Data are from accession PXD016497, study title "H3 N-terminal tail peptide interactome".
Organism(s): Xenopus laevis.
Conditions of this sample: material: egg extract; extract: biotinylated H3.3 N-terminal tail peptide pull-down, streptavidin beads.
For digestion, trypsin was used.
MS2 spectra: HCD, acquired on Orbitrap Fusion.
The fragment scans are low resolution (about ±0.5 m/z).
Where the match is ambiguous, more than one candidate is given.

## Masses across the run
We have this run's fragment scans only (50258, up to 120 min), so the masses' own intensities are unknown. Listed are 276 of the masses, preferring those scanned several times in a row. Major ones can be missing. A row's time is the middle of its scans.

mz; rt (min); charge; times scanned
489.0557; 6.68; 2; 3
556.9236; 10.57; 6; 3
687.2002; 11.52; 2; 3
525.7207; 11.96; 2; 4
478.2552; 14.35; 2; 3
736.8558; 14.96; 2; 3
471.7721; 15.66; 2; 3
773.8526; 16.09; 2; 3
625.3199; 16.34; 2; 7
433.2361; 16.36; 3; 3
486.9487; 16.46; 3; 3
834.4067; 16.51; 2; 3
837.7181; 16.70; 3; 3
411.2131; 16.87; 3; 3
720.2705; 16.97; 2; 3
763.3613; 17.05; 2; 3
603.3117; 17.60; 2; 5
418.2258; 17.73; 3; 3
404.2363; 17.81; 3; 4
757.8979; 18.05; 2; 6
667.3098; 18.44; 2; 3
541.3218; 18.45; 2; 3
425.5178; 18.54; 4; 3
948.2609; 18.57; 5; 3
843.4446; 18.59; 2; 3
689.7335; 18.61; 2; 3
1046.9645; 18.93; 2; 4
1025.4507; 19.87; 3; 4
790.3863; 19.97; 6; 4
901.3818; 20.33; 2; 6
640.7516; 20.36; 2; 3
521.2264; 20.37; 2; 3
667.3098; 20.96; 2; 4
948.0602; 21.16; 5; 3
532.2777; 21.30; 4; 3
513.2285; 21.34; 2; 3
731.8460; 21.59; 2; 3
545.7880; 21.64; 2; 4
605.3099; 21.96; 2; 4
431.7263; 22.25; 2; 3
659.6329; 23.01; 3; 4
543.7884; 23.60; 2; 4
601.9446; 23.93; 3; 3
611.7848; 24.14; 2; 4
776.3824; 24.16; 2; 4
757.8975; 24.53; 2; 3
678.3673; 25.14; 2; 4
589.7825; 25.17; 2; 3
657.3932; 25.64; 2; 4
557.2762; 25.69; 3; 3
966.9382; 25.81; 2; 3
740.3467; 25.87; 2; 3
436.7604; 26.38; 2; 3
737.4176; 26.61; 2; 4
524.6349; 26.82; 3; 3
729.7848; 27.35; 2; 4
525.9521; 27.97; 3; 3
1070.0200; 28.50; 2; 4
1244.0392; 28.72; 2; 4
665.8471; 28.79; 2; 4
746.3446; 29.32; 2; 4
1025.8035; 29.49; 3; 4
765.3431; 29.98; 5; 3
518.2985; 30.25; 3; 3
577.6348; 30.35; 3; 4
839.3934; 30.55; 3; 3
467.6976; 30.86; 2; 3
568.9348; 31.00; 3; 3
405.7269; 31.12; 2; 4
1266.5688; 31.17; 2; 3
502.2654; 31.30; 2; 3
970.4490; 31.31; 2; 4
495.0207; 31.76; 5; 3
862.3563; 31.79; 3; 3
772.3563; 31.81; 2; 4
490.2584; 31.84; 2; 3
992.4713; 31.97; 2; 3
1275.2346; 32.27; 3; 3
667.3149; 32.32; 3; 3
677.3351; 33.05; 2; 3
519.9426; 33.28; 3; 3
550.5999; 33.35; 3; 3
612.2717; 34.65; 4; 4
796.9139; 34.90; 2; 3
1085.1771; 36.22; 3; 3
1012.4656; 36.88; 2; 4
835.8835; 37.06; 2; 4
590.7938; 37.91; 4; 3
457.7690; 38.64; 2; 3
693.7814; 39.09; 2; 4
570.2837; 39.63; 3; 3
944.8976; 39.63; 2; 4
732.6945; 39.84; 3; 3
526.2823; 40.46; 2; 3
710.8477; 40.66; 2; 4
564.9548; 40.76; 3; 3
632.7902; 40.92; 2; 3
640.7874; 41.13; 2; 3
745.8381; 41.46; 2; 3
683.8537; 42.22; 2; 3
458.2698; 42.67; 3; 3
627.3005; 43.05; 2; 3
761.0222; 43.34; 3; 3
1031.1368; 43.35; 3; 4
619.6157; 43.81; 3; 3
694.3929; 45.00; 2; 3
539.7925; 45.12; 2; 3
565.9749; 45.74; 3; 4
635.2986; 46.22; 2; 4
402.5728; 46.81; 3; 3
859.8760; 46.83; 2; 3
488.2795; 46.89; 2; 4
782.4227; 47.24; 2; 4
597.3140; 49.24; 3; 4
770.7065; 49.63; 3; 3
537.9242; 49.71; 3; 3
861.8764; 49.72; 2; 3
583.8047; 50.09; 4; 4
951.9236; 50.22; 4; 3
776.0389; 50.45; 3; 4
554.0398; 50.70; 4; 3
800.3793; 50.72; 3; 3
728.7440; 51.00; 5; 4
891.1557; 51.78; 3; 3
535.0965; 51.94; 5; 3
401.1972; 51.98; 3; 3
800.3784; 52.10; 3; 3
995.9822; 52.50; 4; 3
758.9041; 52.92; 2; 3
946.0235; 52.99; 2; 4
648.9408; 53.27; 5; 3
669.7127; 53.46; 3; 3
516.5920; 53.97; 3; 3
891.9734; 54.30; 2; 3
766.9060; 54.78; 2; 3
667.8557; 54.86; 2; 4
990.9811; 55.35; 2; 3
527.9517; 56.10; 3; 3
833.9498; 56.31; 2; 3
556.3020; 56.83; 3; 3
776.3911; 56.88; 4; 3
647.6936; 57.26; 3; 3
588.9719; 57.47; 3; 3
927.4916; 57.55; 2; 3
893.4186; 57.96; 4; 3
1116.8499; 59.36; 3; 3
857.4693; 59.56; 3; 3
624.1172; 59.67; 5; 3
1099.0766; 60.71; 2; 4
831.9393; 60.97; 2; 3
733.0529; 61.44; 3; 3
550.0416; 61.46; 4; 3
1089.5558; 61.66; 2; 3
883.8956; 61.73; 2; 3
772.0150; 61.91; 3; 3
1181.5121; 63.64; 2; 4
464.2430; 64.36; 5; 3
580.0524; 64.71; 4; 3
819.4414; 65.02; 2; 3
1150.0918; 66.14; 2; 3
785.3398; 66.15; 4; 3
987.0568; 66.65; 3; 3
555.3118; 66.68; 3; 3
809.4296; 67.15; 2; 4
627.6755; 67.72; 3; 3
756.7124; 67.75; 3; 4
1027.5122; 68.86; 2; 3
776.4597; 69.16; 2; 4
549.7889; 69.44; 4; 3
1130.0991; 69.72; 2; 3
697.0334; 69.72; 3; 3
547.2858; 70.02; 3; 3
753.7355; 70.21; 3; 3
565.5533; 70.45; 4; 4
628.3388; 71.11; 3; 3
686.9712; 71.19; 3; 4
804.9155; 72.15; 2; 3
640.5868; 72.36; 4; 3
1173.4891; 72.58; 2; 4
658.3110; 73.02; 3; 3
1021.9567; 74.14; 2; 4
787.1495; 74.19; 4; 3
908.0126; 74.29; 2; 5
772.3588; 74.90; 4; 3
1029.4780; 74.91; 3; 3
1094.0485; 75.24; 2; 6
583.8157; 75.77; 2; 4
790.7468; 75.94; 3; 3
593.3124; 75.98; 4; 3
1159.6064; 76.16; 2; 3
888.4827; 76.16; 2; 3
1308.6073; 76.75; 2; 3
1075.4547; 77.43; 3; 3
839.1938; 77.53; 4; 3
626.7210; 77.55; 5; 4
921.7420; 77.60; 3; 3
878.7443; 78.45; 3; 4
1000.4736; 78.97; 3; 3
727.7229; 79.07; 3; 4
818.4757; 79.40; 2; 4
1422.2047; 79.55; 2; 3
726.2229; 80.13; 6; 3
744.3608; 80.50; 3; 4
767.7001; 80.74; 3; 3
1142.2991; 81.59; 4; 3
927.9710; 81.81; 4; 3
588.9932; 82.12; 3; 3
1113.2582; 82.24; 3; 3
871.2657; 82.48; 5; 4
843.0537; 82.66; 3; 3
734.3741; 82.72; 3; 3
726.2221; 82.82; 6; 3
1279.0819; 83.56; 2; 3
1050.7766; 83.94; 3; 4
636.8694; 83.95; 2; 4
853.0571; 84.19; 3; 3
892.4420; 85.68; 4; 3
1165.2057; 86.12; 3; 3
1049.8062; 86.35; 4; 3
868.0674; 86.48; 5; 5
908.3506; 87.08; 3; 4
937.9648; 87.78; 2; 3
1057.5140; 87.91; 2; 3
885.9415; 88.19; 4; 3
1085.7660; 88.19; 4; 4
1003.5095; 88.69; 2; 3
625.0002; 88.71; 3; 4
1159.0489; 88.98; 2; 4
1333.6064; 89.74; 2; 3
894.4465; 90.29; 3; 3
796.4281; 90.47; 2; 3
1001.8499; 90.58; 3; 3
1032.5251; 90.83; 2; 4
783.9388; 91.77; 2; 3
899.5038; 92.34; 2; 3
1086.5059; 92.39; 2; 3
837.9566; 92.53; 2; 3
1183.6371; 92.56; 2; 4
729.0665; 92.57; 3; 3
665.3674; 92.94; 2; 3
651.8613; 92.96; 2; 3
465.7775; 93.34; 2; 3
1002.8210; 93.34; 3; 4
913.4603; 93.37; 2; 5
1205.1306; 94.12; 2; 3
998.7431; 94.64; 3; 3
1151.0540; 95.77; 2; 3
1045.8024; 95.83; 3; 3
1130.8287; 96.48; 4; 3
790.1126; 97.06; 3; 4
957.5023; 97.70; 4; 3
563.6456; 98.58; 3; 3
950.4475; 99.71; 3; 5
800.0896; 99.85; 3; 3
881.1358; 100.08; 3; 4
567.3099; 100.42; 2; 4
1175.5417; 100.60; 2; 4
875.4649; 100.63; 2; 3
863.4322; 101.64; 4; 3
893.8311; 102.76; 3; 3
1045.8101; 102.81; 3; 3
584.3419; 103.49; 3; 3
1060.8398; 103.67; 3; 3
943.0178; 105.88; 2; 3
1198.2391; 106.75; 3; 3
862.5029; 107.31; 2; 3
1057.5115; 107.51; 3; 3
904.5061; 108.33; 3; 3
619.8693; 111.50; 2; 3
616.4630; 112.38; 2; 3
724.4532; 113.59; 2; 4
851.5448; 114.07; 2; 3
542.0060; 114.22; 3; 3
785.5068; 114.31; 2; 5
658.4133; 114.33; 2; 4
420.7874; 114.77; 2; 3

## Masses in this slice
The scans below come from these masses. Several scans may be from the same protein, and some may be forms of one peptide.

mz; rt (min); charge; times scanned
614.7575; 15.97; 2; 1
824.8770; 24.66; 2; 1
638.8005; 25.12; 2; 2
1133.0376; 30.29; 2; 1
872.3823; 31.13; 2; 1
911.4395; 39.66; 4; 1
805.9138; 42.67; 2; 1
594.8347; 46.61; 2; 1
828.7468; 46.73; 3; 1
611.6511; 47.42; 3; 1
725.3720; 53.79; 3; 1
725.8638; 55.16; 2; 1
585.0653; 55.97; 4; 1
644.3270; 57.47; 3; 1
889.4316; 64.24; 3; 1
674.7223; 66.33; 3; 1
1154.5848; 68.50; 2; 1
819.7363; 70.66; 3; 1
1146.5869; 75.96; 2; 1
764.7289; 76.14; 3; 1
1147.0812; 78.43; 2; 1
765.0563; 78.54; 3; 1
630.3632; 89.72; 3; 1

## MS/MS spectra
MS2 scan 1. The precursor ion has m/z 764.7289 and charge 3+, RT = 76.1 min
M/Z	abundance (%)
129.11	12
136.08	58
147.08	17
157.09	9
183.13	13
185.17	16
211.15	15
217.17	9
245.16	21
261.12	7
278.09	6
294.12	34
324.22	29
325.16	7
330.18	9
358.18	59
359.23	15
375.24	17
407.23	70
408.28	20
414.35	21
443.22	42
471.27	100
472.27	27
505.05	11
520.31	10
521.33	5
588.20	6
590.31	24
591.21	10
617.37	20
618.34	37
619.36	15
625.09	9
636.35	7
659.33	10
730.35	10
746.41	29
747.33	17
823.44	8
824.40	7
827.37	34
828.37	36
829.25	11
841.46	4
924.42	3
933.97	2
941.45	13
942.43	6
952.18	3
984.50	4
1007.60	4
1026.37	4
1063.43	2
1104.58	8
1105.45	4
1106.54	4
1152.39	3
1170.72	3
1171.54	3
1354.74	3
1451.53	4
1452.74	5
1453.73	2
Plausible peptides:
1) ALAQTGISVPSYYNPAAVNPMK	99%
Protein: Arginine/serine-rich coiled-coil protein 2 (rsrc2, Q7ZYR8)
Fragment ions: 471.27 [y9++ or y4-H2O+]; 358.18 [y3-NH3+]; 136.08 [imm Y]; 827.37 [y8+]; 414.35 [y8++]; 245.16 [y4++]; 147.08 [y1+]; 375.24 [y3+]; 185.17 [b2+]; 359.23 [y3-NH3+ iso1]; 941.45 [y9+]; 129.11 [y1-H2O+]; 730.35 [y7+]; 659.33 [y6+]; 157.09 [a2+]; 330.18 [y6++]; 823.44 [b9-H2O+]; 1104.58 [y10+]; 261.12 [y2-NH3+]; 588.20 [y5+]; 942.43 [y9+ iso1]; 278.09 [y2+]; 1007.60 [b11-H2O+]; 841.46 [b9+]; 1105.45 [y10+ iso1]; 1451.53 [y13+]; 1354.74 [y12+]; 1171.54 [b12-NH3+]; 924.42 [y9-NH3+]

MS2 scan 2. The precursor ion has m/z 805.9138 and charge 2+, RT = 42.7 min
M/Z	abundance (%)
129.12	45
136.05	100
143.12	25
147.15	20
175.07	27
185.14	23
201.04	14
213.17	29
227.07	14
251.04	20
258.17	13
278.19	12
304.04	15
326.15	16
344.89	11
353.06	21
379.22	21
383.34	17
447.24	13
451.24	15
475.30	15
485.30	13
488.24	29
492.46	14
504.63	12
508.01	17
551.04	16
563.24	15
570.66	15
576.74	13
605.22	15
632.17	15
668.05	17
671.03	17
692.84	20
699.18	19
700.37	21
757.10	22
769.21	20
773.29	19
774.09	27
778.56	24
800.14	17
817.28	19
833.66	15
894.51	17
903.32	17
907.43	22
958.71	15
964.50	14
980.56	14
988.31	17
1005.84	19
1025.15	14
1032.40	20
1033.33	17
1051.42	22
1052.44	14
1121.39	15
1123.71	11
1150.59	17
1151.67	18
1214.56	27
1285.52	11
Plausible peptides:
1) VLLAYSGGPSSSAM(ox)VR	99%
Protein: Cytoplasmic tRNA 2-thiolation protein 2-A (ctu2-a, Q08B12) (or a close relative)
Fragment ions: 136.05 [imm Y]; 213.17 [b2+]; 1214.56 [y12+]; 175.07 [y1+]; 185.14 [a2+]; 907.43 [y9+]; 1051.42 [y11+]; 379.22 [b4-H2O+]; 1032.40 [b11+]; 326.15 [b3+]; 1052.44 [y11+ iso1]; 964.50 [y10+]; 1285.52 [y13+]

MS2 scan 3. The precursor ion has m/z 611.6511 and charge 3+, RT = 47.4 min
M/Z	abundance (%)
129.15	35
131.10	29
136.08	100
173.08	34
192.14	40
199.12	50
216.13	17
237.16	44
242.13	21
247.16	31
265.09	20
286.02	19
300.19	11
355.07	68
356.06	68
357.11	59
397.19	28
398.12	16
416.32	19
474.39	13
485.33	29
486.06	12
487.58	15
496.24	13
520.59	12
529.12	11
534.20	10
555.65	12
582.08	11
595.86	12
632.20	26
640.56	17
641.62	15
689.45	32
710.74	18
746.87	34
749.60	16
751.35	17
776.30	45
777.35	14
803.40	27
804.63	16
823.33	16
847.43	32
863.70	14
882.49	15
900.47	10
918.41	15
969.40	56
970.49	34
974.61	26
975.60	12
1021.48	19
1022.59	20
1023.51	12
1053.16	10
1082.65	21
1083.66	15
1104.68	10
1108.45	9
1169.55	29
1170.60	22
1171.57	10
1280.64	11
Plausible peptides:
1) YTASLQSLSEQEVHLK	99%
Protein: Structural maintenance of chromosomes protein 4 (smc4, P50532)
Fragment ions: 136.08 [imm Y]; 969.40 [y8+]; 199.12 [y3++]; 237.16 [a2+]; 129.15 [y1-H2O+]; 970.49 [y8+ iso1]; 485.33 [y8++]; 1169.55 [y10+]; 397.19 [y3+]; 1170.60 [y10+ iso1]; 242.13 [y2-H2O+]; 1082.65 [y9+]; 265.09 [b2+]; 751.35 [b7+]; 749.60 [y13++]; 882.49 [y7+]; 1083.66 [y9+ iso1]; 496.24 [y4+]; 595.86 [b11-H2O++]

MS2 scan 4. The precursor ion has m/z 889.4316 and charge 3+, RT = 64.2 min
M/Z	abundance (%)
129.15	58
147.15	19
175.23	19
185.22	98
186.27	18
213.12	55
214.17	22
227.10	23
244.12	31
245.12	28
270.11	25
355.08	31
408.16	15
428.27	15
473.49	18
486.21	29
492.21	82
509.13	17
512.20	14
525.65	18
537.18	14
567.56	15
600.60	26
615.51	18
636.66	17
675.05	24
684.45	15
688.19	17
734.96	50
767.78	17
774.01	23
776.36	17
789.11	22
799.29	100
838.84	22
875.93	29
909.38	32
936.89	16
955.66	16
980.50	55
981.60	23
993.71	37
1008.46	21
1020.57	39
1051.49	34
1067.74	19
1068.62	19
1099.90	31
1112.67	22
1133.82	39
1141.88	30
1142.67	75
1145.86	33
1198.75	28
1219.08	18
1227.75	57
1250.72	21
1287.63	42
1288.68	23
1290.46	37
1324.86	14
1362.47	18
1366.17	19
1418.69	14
Plausible peptides:
1) IVGNPFDFKTEQGPQVDEEQFNK	99%
Protein: aldehyde dehydrogenase (NAD(+)) (aldh2.L, Q6DCT5)
Fragment ions: 185.22 [a2+]; 129.15 [y1-H2O+]; 1227.75 [y21++]; 213.12 [b2+]; 1290.46 [y11+]; 909.38 [y7+]; 1141.88 [y19++]; 270.11 [b3+]; 1008.46 [y8+]; 147.15 [y1+]; 776.36 [y6-H2O+]; 936.89 [b17++]; 408.16 [y3+]; 1418.69 [y12+]

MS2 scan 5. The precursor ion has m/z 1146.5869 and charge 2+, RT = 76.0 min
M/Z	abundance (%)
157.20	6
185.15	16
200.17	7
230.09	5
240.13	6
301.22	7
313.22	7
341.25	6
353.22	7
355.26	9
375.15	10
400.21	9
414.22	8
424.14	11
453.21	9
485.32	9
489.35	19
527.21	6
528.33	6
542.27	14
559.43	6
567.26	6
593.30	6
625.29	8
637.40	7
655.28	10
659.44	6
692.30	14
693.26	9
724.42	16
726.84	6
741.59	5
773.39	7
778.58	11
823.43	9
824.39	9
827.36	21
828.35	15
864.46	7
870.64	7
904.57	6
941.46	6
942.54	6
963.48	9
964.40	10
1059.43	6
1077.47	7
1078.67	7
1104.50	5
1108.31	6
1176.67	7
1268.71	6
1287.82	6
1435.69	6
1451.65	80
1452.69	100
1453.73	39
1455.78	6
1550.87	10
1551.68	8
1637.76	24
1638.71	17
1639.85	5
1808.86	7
Same neutral mass as scan 1, in a different charge state and at about the same time. Shared peaks include scan 1's b2+, y3+, y6+, y8+, y9+, y10+ and y13+.
Plausible peptides:
1) ALAQTGISVPSYYNPAAVNPMK	99%
Protein: Arginine/serine-rich coiled-coil protein 2 (rsrc2, Q7ZYR8)
Fragment ions: 1451.65 [y13+]; 1637.76 [y15+]; 827.36 [y8+]; 489.35 [y4+]; 1638.71 [y15+ iso1]; 185.15 [b2+]; 724.42 [b8-H2O+]; 542.27 [b6+]; 1550.87 [y14+]; 655.28 [b7+]; 375.15 [y3+]; 485.32 [b5+]; 824.39 [b9-NH3+]; 823.43 [b9-H2O+]; 1551.68 [y14+ iso1]; 637.40 [b7-H2O+]; 659.44 [y6+]; 904.57 [y17++]; 157.20 [a2+]; 941.46 [y9+]; 1104.50 [y10+]

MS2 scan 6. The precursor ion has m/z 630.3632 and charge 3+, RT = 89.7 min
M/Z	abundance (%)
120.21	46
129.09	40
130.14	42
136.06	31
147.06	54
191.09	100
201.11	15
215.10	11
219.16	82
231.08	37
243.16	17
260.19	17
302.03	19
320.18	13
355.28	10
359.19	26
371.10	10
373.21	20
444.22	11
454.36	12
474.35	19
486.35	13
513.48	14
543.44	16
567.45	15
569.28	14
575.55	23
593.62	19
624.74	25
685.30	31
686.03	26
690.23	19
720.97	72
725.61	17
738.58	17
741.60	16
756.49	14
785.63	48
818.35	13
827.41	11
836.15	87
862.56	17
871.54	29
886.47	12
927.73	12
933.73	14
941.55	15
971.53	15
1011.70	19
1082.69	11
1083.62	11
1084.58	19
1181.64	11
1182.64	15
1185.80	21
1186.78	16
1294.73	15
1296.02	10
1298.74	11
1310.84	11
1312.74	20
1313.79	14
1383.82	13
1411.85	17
Plausible peptides:
1) FATEAAITILRIDDVIK	99%
Protein: T-complex protein 1 subunit alpha (tcp1.S, Q6NTQ5)
Fragment ions: 191.09 [a2+]; 836.15 [y15++]; 219.16 [b2+]; 720.97 [y13++]; 147.06 [y1+]; 785.63 [y14++]; 120.21 [imm F]; 130.14 [y1-NH3+]; 129.09 [y1-H2O+]; 685.30 [y12++]; 871.54 [y16++]; 359.19 [y3+]; 624.74 [parent-H2O+++]; 1185.80 [y10+]; 474.35 [y4+]; 593.62 [y10++]; 1084.58 [y9+]; 260.19 [y2+]; 1186.78 [y10+ iso1]; 201.11 [b2-H2O+]; 971.53 [y8+]; 320.18 [b3+]; 486.35 [y8++]; 1298.74 [y11+]

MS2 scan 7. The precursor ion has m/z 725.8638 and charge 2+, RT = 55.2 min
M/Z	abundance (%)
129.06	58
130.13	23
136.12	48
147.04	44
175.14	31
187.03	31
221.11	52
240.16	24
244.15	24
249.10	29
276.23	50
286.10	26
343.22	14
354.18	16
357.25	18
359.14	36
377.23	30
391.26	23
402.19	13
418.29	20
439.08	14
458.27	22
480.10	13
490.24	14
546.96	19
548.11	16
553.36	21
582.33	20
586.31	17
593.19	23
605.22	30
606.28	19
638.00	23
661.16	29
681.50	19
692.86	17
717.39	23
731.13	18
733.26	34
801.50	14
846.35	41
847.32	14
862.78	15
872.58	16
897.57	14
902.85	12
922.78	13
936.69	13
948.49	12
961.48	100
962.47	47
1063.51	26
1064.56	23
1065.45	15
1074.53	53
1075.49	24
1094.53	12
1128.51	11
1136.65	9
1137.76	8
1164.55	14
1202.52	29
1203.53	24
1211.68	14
Plausible peptides:
1) FTQLDLQDVDTR	99%
Protein: Structural maintenance of chromosomes protein 4 (smc4, P50532)
Fragment ions: 961.48 [y8+]; 1074.53 [y9+]; 221.11 [a2+]; 276.23 [y2+]; 962.47 [y8+ iso1]; 846.35 [y7+]; 359.14 [b3-H2O+]; 733.26 [y6+]; 175.14 [y1+]; 377.23 [b3+]; 605.22 [y5+ or b5+]; 1202.52 [y10+]; 249.10 [b2+]; 1203.53 [y10+ iso1]; 1075.49 [y9+ iso1]; 391.26 [y3+]; 490.24 [y4+ or b4+]; 847.32 [y7+ iso1]

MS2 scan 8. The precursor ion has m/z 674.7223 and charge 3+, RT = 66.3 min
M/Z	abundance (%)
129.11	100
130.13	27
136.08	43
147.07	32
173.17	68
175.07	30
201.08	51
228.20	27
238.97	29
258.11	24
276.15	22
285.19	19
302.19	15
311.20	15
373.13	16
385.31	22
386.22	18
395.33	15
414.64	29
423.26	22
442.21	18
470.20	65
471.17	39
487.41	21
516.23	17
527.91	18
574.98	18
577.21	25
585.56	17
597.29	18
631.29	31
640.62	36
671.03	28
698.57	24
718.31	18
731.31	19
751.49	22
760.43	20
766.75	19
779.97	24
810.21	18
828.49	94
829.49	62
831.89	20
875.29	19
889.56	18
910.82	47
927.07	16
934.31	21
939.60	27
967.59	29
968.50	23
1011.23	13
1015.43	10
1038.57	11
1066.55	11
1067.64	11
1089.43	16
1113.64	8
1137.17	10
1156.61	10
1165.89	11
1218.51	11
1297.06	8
Plausible peptides:
1) SDTVIKPLLVQPGGVLEEK	98%
Protein: Alpha-2-macroglobulin-like protein 1 (XELAEV_18034311mg, A0A974CDS8)
Fragment ions: 129.11 [y1-H2O+]; 828.49 [y8+]; 829.49 [y8+ iso1]; 910.82 [y17++]; 147.07 [y1+]; 175.07 [a2+]; 967.59 [b9+]; 258.11 [y2-H2O+]; 276.15 [y2+]; 731.31 [y7+]; 516.23 [b5+]; 1066.55 [b10+]

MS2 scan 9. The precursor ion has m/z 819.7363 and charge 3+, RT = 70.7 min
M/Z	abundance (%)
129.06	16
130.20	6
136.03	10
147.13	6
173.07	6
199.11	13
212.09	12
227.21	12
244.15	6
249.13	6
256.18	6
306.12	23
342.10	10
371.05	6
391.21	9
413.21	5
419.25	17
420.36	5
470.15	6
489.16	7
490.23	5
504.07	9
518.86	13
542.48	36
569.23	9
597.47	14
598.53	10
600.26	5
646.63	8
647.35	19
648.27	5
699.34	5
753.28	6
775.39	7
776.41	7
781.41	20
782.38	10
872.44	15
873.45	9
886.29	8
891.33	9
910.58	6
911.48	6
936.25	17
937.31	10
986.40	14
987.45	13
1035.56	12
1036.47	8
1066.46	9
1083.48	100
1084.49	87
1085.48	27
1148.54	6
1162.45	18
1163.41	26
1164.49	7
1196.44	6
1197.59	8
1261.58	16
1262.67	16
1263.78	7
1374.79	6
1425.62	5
Plausible peptides:
1) IIDKEGDDFEVIPNSNFYVSR	90%
Protein: Structural maintenance of chromosomes protein 4 (smc4, P50532)
Fragment ions: 1083.48 [y9+]; 1084.49 [y9+ iso1]; 542.48 [y9++]; 1162.45 [b10+]; 1261.58 [b11+]; 1262.67 [b11+ iso1]; 872.44 [y7+]; 986.40 [y8+]; 199.11 [a2+]; 227.21 [b2+]; 342.10 [b3+]; 136.03 [imm Y]; 1066.46 [y9-NH3+]; 873.45 [y7+ iso1]; 886.29 [b8+]; 244.15 [y2-H2O+]; 1374.79 [b12+]; 1196.44 [y10+]; 753.28 [b7-H2O+]; 470.15 [b4+]

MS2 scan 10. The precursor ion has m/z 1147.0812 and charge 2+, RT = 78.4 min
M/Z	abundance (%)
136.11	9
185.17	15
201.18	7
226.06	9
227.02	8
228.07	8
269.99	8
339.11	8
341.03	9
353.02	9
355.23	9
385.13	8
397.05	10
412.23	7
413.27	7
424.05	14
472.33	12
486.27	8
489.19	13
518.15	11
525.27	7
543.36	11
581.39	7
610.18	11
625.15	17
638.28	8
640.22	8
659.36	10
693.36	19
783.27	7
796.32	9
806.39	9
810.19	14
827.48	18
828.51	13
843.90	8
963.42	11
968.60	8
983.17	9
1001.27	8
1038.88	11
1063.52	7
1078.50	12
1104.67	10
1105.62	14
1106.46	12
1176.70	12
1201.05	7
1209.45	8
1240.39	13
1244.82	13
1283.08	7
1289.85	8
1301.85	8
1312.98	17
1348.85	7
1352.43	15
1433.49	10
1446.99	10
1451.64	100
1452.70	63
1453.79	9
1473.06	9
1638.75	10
Plausible peptides:
1) ALAETGISVPSYYNPAAVNPMK	90%
Protein: Arginine/serine-rich coiled-coil protein 2 (rsrc2, Q7ZYR8) (or a close relative)
Fragment ions: 1451.64 [y13+]; 1452.70 [y13+ iso1]; 827.48 [y8+]; 1352.43 [b13+]; 185.17 [b2+]; 489.19 [y4+]; 472.33 [y4-NH3+]; 543.36 [b6+]; 659.36 [y6+]; 1104.67 [y10+]; 136.11 [imm Y]; 385.13 [b4+]; 486.27 [b5+]; 638.28 [b7-H2O+]; 525.27 [b6-H2O+]

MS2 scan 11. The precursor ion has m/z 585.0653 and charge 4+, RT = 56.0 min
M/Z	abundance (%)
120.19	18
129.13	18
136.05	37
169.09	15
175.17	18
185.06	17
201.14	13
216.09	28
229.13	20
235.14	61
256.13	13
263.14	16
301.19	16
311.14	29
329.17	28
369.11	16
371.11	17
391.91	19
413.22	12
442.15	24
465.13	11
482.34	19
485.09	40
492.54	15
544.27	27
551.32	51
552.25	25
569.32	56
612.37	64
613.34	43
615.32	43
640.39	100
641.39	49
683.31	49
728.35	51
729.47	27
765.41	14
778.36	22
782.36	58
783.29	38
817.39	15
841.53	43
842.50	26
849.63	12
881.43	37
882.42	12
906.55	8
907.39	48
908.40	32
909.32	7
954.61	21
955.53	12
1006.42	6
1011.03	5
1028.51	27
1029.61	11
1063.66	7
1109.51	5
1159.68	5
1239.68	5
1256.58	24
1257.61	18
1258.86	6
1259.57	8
Plausible peptides:
1) RVIISAPSADAPMFVVGVNHEK	99%
Protein: Glyceraldehyde-3-phosphate dehydrogenase (gapdh.L, Q8AY70)
Fragment ions: 640.39 [b6+]; 612.37 [a6+]; 782.36 [y7+]; 569.32 [b5+]; 551.32 [b5-H2O+]; 641.39 [b6+ iso1]; 683.31 [y6+]; 881.43 [y8+]; 1028.51 [y9+]; 552.25 [b5-H2O+ iso1]; 1256.58 [y11+]; 778.36 [b15++]; 482.34 [b4+]; 391.91 [y7++]; 1257.61 [y11+ iso1]; 185.06 [b3++]; 369.11 [b7++ or b3+]; 765.41 [y7-NH3+]; 256.13 [b2+]; 413.22 [y3+]; 882.42 [y8+ iso1]; 849.63 [y16++]; 1029.61 [y9+ iso1]; 1063.66 [b11-H2O+]; 1159.68 [y10+]; 1239.68 [y11-NH3+]

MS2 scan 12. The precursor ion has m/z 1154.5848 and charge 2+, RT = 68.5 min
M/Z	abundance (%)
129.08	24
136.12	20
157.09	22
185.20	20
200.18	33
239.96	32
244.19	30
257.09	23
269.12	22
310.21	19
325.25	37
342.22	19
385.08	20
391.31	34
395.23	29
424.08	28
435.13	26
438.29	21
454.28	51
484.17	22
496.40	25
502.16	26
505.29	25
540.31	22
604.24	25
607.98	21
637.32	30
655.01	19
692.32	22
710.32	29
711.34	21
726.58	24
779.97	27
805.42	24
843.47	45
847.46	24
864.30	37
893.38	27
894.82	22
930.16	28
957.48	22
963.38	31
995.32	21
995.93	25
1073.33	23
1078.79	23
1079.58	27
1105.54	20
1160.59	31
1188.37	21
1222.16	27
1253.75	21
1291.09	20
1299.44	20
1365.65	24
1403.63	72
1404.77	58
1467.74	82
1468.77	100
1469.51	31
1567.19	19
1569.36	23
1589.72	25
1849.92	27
Compared with scan 1, the neutral mass is about 15.99 Da heavier. Shared peaks include scan 1's b2+. Moved by the same mass: scan 1's y3+ to 391.31, y5+ to 604.24, y8+ to 843.47, y9+ to 957.48, y13+ to 1467.74.
Plausible peptides:
1) ALAQTGISVPSYYNPAAVNPM(ox)K	99%
Protein: Arginine/serine-rich coiled-coil protein 2 (rsrc2, Q7ZYR8)
Fragment ions: 1467.74 [y13+]; 843.47 [y8+]; 391.31 [y3+]; 963.38 [y18++]; 637.32 [b7-H2O+]; 604.24 [y5+]; 505.29 [y4+]; 129.08 [y1-H2O+]; 157.09 [a2+]; 957.48 [y9+]; 185.20 [b2+]; 136.12 [imm Y]

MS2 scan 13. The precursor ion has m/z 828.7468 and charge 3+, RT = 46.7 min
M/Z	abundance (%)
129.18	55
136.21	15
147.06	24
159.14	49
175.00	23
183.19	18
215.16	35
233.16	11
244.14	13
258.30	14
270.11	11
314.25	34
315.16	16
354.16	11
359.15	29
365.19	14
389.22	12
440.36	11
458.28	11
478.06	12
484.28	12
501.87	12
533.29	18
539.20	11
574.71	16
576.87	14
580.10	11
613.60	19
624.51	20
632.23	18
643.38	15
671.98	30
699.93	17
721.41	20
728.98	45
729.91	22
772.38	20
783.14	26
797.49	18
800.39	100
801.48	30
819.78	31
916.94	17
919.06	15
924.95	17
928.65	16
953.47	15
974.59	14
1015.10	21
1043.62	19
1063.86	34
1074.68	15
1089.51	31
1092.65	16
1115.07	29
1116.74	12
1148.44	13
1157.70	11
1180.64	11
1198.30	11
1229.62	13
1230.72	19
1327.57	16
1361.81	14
Plausible peptides: unassigned

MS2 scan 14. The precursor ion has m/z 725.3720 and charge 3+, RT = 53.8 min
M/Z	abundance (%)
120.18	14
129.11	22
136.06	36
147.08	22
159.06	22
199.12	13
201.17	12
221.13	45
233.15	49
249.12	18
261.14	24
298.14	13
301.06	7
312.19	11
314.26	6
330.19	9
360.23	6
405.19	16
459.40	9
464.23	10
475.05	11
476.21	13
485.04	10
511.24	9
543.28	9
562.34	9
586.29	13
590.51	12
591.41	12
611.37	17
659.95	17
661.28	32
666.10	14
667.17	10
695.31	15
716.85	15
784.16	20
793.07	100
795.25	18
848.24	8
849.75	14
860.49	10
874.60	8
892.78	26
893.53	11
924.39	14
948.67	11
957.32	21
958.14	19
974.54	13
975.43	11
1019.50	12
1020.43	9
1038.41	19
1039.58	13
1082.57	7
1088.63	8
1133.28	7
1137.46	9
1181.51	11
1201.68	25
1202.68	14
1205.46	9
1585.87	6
Plausible peptides:
1) FLESLPEEEQQRVLAEEK	90%
Protein: Nucleolar transcription factor 1-A (ubtf-a, P25979)
Fragment ions: 793.07 [y13++]; 233.15 [a2+]; 892.78 [y15++]; 261.14 [b2+]; 129.11 [y1-H2O+]; 147.08 [y1+]; 957.32 [y16++]; 405.19 [y3+]; 120.18 [imm F]; 666.10 [b11++]; 849.75 [y14++ or b14++]; 476.21 [y4+]; 948.67 [y16-H2O++]; 562.34 [a5+]; 1082.57 [y9-H2O+]; 1585.87 [b13+]

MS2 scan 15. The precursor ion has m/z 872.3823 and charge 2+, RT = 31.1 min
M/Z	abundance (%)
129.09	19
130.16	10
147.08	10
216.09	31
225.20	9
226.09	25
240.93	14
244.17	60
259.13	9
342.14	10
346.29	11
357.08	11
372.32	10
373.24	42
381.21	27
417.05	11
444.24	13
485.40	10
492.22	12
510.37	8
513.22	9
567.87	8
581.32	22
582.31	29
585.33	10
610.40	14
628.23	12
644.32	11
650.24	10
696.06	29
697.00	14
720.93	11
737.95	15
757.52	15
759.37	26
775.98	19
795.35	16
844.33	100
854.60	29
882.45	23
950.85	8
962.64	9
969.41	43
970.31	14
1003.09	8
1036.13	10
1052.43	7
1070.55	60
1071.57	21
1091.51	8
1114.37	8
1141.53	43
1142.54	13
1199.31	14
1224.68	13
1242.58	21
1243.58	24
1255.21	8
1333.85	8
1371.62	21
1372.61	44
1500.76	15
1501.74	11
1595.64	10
Plausible peptides:
1) NEEETATSSVDAESFK	99%
Protein: a variant or close relative of Arginine/serine-rich coiled-coil protein 2 (rsrc2, Q7ZYR8)
Fragment ions: 844.33 [b8-H2O+]; 244.17 [b2+]; 1070.55 [y10+]; 969.41 [y9+]; 1141.53 [y11+]; 373.24 [b3+]; 216.09 [a2+]; 381.21 [y3+]; 226.09 [b2-H2O+]; 882.45 [y8+]; 581.32 [y5+]; 1242.58 [y12+]; 1371.62 [y13+]; 1071.57 [y10+ iso1]; 129.09 [y1-H2O+]; 795.35 [y7+]; 1500.76 [y14+]; 970.31 [y9+ iso1]; 1142.54 [y11+ iso1]; 492.22 [y4-H2O+]; 1501.74 [y14+ iso1]; 147.08 [y1+]; 485.40 [y9++]; 585.33 [b5-H2O+]; 510.37 [y4+]; 1052.43 [y10-H2O+]

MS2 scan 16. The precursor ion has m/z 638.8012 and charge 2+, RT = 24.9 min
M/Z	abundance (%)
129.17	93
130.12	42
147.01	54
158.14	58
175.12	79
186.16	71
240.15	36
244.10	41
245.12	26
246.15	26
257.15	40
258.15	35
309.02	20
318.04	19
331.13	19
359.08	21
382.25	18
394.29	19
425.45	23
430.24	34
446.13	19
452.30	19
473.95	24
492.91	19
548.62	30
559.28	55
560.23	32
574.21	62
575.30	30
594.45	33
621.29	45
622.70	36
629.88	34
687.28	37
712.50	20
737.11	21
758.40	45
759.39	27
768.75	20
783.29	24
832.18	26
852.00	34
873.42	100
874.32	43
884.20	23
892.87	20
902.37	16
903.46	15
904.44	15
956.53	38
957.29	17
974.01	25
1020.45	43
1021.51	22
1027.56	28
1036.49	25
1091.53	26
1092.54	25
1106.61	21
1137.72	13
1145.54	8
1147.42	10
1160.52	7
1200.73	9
Plausible peptides:
1) NAAM(ox)DAQEALAR	99%
Protein: Arginine/serine-rich coiled-coil protein 2 (rsrc2, Q7ZYR8)
Fragment ions: 873.42 [y8+]; 175.12 [y1+]; 186.16 [b2+]; 158.14 [a2+]; 559.28 [y5+]; 758.40 [y7+]; 1020.45 [y9+]; 874.32 [y8+ iso1]; 257.15 [b3+]; 687.28 [y6+]; 240.15 [b3-NH3+]; 430.24 [y4+]; 629.88 [parent-H2O++]; 759.39 [y7+ iso1]; 246.15 [y2+]; 1091.53 [y10+]; 1021.51 [y9+ iso1]; 359.08 [y3+]; 1145.54 [y11-NH3+]

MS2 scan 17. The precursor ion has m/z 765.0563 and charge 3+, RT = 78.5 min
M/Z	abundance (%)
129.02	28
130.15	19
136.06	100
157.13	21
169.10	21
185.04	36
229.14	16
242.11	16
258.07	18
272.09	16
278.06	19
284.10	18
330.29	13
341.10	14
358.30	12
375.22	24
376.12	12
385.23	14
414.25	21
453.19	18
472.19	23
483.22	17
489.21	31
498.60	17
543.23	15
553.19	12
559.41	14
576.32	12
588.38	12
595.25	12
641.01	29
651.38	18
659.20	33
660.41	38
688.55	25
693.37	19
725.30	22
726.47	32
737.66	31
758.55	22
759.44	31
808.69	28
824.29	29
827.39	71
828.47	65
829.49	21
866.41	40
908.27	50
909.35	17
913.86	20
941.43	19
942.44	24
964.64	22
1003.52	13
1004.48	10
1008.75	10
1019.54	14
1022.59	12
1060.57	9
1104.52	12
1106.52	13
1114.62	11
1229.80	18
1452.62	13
The same neutral mass as scan 10, at another charge and at about the same time. Recurring here: that scan's b2+, b4+, b6+, y4+, y6+, y8+ and y10+.
Plausible peptides:
1) ALAETGISVPSYYNPAAVNPMK	99%
Protein: Arginine/serine-rich coiled-coil protein 2 (rsrc2, Q7ZYR8) (or a close relative)
Fragment ions: 136.06 [imm Y]; 827.39 [y8+]; 185.04 [b2+]; 659.20 [y6+]; 726.47 [y13++]; 489.21 [y4+]; 129.02 [y1-H2O+]; 375.22 [y3+]; 472.19 [y4-NH3+]; 414.25 [y8++]; 157.13 [a2+]; 941.43 [y9+]; 278.06 [y2+]; 543.23 [b6+]; 385.23 [b4+]; 1019.54 [y19++]; 330.29 [y6++]; 588.38 [y5+]; 595.25 [b12++]; 1104.52 [y10+]; 1008.75 [b20++]

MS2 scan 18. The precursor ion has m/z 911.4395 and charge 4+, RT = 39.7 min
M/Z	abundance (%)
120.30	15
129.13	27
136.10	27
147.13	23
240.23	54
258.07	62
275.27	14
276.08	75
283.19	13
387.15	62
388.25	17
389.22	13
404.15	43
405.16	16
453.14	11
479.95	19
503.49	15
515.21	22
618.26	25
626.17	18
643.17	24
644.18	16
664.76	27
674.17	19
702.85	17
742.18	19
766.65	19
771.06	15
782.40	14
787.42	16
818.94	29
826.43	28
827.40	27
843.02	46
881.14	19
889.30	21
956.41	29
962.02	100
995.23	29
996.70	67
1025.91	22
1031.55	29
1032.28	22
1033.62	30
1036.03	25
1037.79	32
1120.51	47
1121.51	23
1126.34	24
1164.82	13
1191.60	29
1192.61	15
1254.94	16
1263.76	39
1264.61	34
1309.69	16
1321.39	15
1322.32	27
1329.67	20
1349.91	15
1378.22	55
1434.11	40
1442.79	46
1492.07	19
Plausible peptides:
1) EQFQQVELDSNQTRPSTTTSSSASSTNIDDLKK	99%
Protein: Cytoskeleton-associated protein 5-A-like isoform X1 (LOC108715250, A0A8J1KHR5)
Fragment ions: 962.02 [y27+++]; 258.07 [b2+]; 387.15 [b3-H2O+]; 1120.51 [y10+]; 843.02 [y24+++]; 1263.76 [y24++]; 1037.79 [y29+++]; 1033.62 [y9+]; 818.94 [y16-H2O++]; 995.23 [b17++]; 1191.60 [y11+]; 618.26 [y5+]; 643.17 [b5-H2O+]; 1121.51 [y10+ iso1]; 147.13 [y1+]; 515.21 [b4-H2O+]; 889.30 [b7+]; 881.14 [y25+++]; 1492.07 [y28++]; 1192.61 [y11+ iso1]; 1321.39 [y25++]; 120.30 [imm F]; 503.49 [y4+]; 275.27 [y2+]

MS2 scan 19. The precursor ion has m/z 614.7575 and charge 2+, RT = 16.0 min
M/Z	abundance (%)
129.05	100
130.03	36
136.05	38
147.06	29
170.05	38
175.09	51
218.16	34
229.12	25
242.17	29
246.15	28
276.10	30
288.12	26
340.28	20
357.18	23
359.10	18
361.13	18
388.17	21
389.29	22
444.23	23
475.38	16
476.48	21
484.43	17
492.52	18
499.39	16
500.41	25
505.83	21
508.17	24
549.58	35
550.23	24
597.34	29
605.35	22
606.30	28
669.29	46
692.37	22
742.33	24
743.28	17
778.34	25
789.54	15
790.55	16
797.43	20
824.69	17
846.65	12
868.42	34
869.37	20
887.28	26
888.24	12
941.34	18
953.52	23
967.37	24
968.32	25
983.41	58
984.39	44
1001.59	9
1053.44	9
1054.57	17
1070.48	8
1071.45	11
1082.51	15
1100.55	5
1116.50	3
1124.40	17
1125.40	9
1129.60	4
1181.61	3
Plausible peptides:
1) NMDAQYEMAR	99%
Protein: Arginine/serine-rich coiled-coil protein 2 (rsrc2, Q7ZYR8)
Fragment ions: 983.41 [y8+]; 175.09 [y1+]; 669.29 [y5+]; 984.39 [y8+ iso1]; 136.05 [imm Y]; 218.16 [a2+]; 868.42 [y7+]; 246.15 [y2+ or b2+]; 229.12 [y2-NH3+ or b2-NH3+]; 797.43 [y6+]; 869.37 [y7+ iso1]; 359.10 [y3-H2O+]; 361.13 [b3+]

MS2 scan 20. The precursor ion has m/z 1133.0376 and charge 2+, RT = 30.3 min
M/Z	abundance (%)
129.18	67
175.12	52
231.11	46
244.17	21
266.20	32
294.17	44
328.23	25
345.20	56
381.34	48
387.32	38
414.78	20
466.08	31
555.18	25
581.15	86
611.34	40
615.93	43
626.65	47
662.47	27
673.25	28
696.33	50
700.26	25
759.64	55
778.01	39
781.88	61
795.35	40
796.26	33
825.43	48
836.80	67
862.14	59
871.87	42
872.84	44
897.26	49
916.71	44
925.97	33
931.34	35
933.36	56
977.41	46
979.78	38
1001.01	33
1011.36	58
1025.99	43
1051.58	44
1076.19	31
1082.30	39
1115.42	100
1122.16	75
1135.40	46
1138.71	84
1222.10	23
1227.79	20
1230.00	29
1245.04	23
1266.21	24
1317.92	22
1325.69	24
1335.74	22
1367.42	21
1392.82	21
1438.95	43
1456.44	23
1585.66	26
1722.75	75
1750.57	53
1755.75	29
Plausible peptides:
1) LMGIKHEEEAGTSSVDAESFK	99%
Protein: Arginine/serine-rich coiled-coil protein 2 (rsrc2, Q7ZYR8)
Fragment ions: 581.15 [y5+]; 1138.71 [b10+]; 1722.75 [y16+]; 129.18 [y1-H2O+]; 862.14 [y16++]; 1011.36 [y19++]; 696.33 [y6+]; 381.34 [y3+]; 294.17 [y2+]; 795.35 [y7+]; 925.97 [y17++]; 1755.75 [b17+]; 662.47 [b6-H2O+]; 1585.66 [y15+]; 555.18 [y11-H2O++]; 1456.44 [y14+]

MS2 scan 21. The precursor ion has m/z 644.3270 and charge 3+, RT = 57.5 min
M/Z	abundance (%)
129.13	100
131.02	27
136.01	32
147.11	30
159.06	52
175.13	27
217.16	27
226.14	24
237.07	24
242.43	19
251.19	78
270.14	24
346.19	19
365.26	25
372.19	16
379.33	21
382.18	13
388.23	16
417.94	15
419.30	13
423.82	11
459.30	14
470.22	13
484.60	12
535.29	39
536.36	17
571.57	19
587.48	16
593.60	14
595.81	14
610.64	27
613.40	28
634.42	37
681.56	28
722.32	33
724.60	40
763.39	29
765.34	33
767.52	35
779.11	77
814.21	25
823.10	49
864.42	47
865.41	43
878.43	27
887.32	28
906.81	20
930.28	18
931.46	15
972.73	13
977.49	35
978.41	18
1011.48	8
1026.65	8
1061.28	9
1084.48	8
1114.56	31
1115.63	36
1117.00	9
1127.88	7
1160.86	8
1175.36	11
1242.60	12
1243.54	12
Plausible peptides:
1) ASENSSIQHLTEVFVNR	99%
Protein: Cytoplasmic tRNA 2-thiolation protein 2-A (ctu2-a, Q08B12) (or a close relative)
Fragment ions: 159.06 [b2+]; 864.42 [y7+]; 535.29 [y4+]; 634.42 [y5+]; 977.49 [y8+]; 765.34 [y13++]; 722.32 [y12++]; 1114.56 [y9+]; 763.39 [y6+]; 887.32 [y15++]; 175.13 [y1+]; 131.02 [a2+]; 270.14 [b3-H2O+]; 978.41 [y8+ iso1]; 536.36 [y4+ iso1]; 388.23 [y3+]; 382.18 [y6++]; 1242.60 [y10+]

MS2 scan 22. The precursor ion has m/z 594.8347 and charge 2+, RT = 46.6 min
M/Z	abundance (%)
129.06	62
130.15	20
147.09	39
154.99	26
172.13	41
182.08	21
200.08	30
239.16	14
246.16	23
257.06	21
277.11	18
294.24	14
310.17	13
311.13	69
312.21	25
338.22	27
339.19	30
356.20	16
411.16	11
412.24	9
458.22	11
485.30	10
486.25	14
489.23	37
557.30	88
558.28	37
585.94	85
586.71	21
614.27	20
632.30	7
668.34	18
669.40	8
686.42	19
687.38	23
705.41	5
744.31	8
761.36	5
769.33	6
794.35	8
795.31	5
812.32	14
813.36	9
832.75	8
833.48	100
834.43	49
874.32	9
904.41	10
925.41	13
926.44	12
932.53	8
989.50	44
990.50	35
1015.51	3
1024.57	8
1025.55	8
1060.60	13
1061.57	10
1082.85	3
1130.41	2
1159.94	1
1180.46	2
Plausible peptides:
1) QAGVFEPTLVK	99%
Protein: T-complex protein 1 subunit alpha (tcp1.S, Q6NTQ5)
Fragment ions: 833.48 [y7+]; 557.30 [y5+]; 585.94 [parent-H2O++]; 129.06 [y1-H2O+]; 834.43 [y7+ iso1]; 989.50 [y9+]; 172.13 [a2+]; 147.09 [y1+]; 558.28 [y5+ iso1]; 990.50 [y9+ iso1]; 200.08 [b2+]; 339.19 [b4-NH3+]; 338.22 [b4-H2O+]; 246.16 [y2+]; 182.08 [b2-H2O+]; 257.06 [b3+]; 614.27 [b6-H2O+]; 686.42 [y6+]; 668.34 [y6-H2O+]; 356.20 [b4+]; 239.16 [b3-H2O+]; 486.25 [b5-NH3+]; 812.32 [b8-H2O+]; 925.41 [b9-H2O+]; 1060.60 [y10+]; 1061.57 [y10+ iso1]; 485.30 [b5-H2O+]; 1025.55 [b10-NH3+]; 932.53 [y8+]; 1024.57 [b10-H2O+]; 632.30 [b6+]

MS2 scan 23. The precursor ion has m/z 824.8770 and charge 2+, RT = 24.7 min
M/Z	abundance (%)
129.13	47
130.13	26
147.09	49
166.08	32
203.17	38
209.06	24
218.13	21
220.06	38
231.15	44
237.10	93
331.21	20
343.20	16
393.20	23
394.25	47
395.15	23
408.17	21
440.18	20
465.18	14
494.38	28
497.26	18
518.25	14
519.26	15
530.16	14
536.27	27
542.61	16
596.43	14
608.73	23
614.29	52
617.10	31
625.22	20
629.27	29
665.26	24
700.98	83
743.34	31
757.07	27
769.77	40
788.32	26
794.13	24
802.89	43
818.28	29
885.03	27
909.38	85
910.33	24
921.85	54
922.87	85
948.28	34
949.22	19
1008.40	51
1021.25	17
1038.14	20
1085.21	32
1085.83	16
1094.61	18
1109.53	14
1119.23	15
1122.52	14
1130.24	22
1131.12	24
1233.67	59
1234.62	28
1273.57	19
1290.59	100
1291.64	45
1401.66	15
Relative to scan 4, the neutral mass is about 1017.53 Da lighter. Shared peaks include that scan's y1+, y3+, y7+, y8+ and y11+.
Plausible peptides:
1) TEQGPQVDEEQFNK	99%
Protein: aldehyde dehydrogenase (NAD(+)) (aldh2.L, Q6DCT5)
Fragment ions: 1290.59 [y11+]; 909.38 [y7+]; 1233.67 [y10+]; 1008.40 [y8+]; 147.09 [y1+]; 129.13 [y1-H2O+]; 1291.64 [y11+ iso1]; 231.15 [b2+]; 203.17 [a2+]; 1234.62 [y10+ iso1]; 536.27 [y4+]; 665.26 [y5+]; 910.33 [y7+ iso1]; 408.17 [y3+]; 331.21 [a3+]; 1273.57 [y11-NH3+]; 519.26 [y4-NH3+]; 1401.66 [y12-NH3+]; 518.25 [y4-H2O+]

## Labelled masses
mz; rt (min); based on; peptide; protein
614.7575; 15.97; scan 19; NMDAQYEMAR; rsrc2
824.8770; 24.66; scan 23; TEQGPQVDEEQFNK; aldh2.L
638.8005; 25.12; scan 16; NAAM(ox)DAQEALAR; rsrc2
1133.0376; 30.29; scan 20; LMGIKHEEEAGTSSVDAESFK; rsrc2
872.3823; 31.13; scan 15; NEEETATSSVDAESFK; a variant or close relative of rsrc2
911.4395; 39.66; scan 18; EQFQQVELDSNQTRPSTTTSSSASSTNIDDLKK; Cytoskeleton-associated protein 5-A-like isoform X1 (A0A8J1KHR5)
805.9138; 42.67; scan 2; VLLAYSGGPSSSAM(ox)VR; ctu2-a (or a close relative)
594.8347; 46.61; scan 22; QAGVFEPTLVK; tcp1.S
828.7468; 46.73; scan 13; unassigned; -
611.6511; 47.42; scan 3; YTASLQSLSEQEVHLK; smc4
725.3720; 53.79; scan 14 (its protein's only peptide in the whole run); FLESLPEEEQQRVLAEEK; ubtf-a (rests on one peptide)
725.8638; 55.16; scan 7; FTQLDLQDVDTR; smc4
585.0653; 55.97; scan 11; RVIISAPSADAPMFVVGVNHEK; gapdh.L
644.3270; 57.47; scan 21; ASENSSIQHLTEVFVNR; ctu2-a (or a close relative)
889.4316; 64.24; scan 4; IVGNPFDFKTEQGPQVDEEQFNK; aldh2.L
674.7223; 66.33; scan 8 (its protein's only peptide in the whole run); SDTVIKPLLVQPGGVLEEK; Alpha-2-macroglobulin-like protein 1 (A0A974CDS8) (rests on one peptide)
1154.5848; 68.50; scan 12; ALAQTGISVPSYYNPAAVNPM(ox)K; rsrc2
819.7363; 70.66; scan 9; IIDKEGDDFEVIPNSNFYVSR; smc4
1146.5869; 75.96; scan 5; ALAQTGISVPSYYNPAAVNPMK; rsrc2
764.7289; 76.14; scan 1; ALAQTGISVPSYYNPAAVNPMK; rsrc2
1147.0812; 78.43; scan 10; ALAETGISVPSYYNPAAVNPMK; rsrc2 (or a close relative)
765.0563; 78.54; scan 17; ALAETGISVPSYYNPAAVNPMK; rsrc2 (or a close relative)
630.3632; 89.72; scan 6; FATEAAITILRIDDVIK; tcp1.S

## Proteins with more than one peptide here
- Scans 1, 5, 10, 12, 15, 16, 17, 19 and 20: 6 peptides of Arginine/serine-rich coiled-coil protein 2 (rsrc2, Q7ZYR8) or of its close relatives.
- Scans 2 and 21: 2 peptides of Cytoplasmic tRNA 2-thiolation protein 2-A (ctu2-a, Q08B12). These scans cover residues 72-87 and 335-351 of its 512 residues. Each could also come from a close relative.
- Scans 3, 7 and 9: 3 peptides of Structural maintenance of chromosomes protein 4 (smc4, P50532). These scans cover residues 161-181, 384-395 and 815-830 of its 1290 residues.
- Scans 4 and 23: 2 peptides of aldehyde dehydrogenase (NAD(+)) (aldh2.L, Q6DCT5). These scans cover residues 351-373 of its 521 residues.
- Scans 6 and 22: 2 peptides of T-complex protein 1 subunit alpha (tcp1.S, Q6NTQ5). These scans cover residues 500-510 and 516-532 of its 555 residues.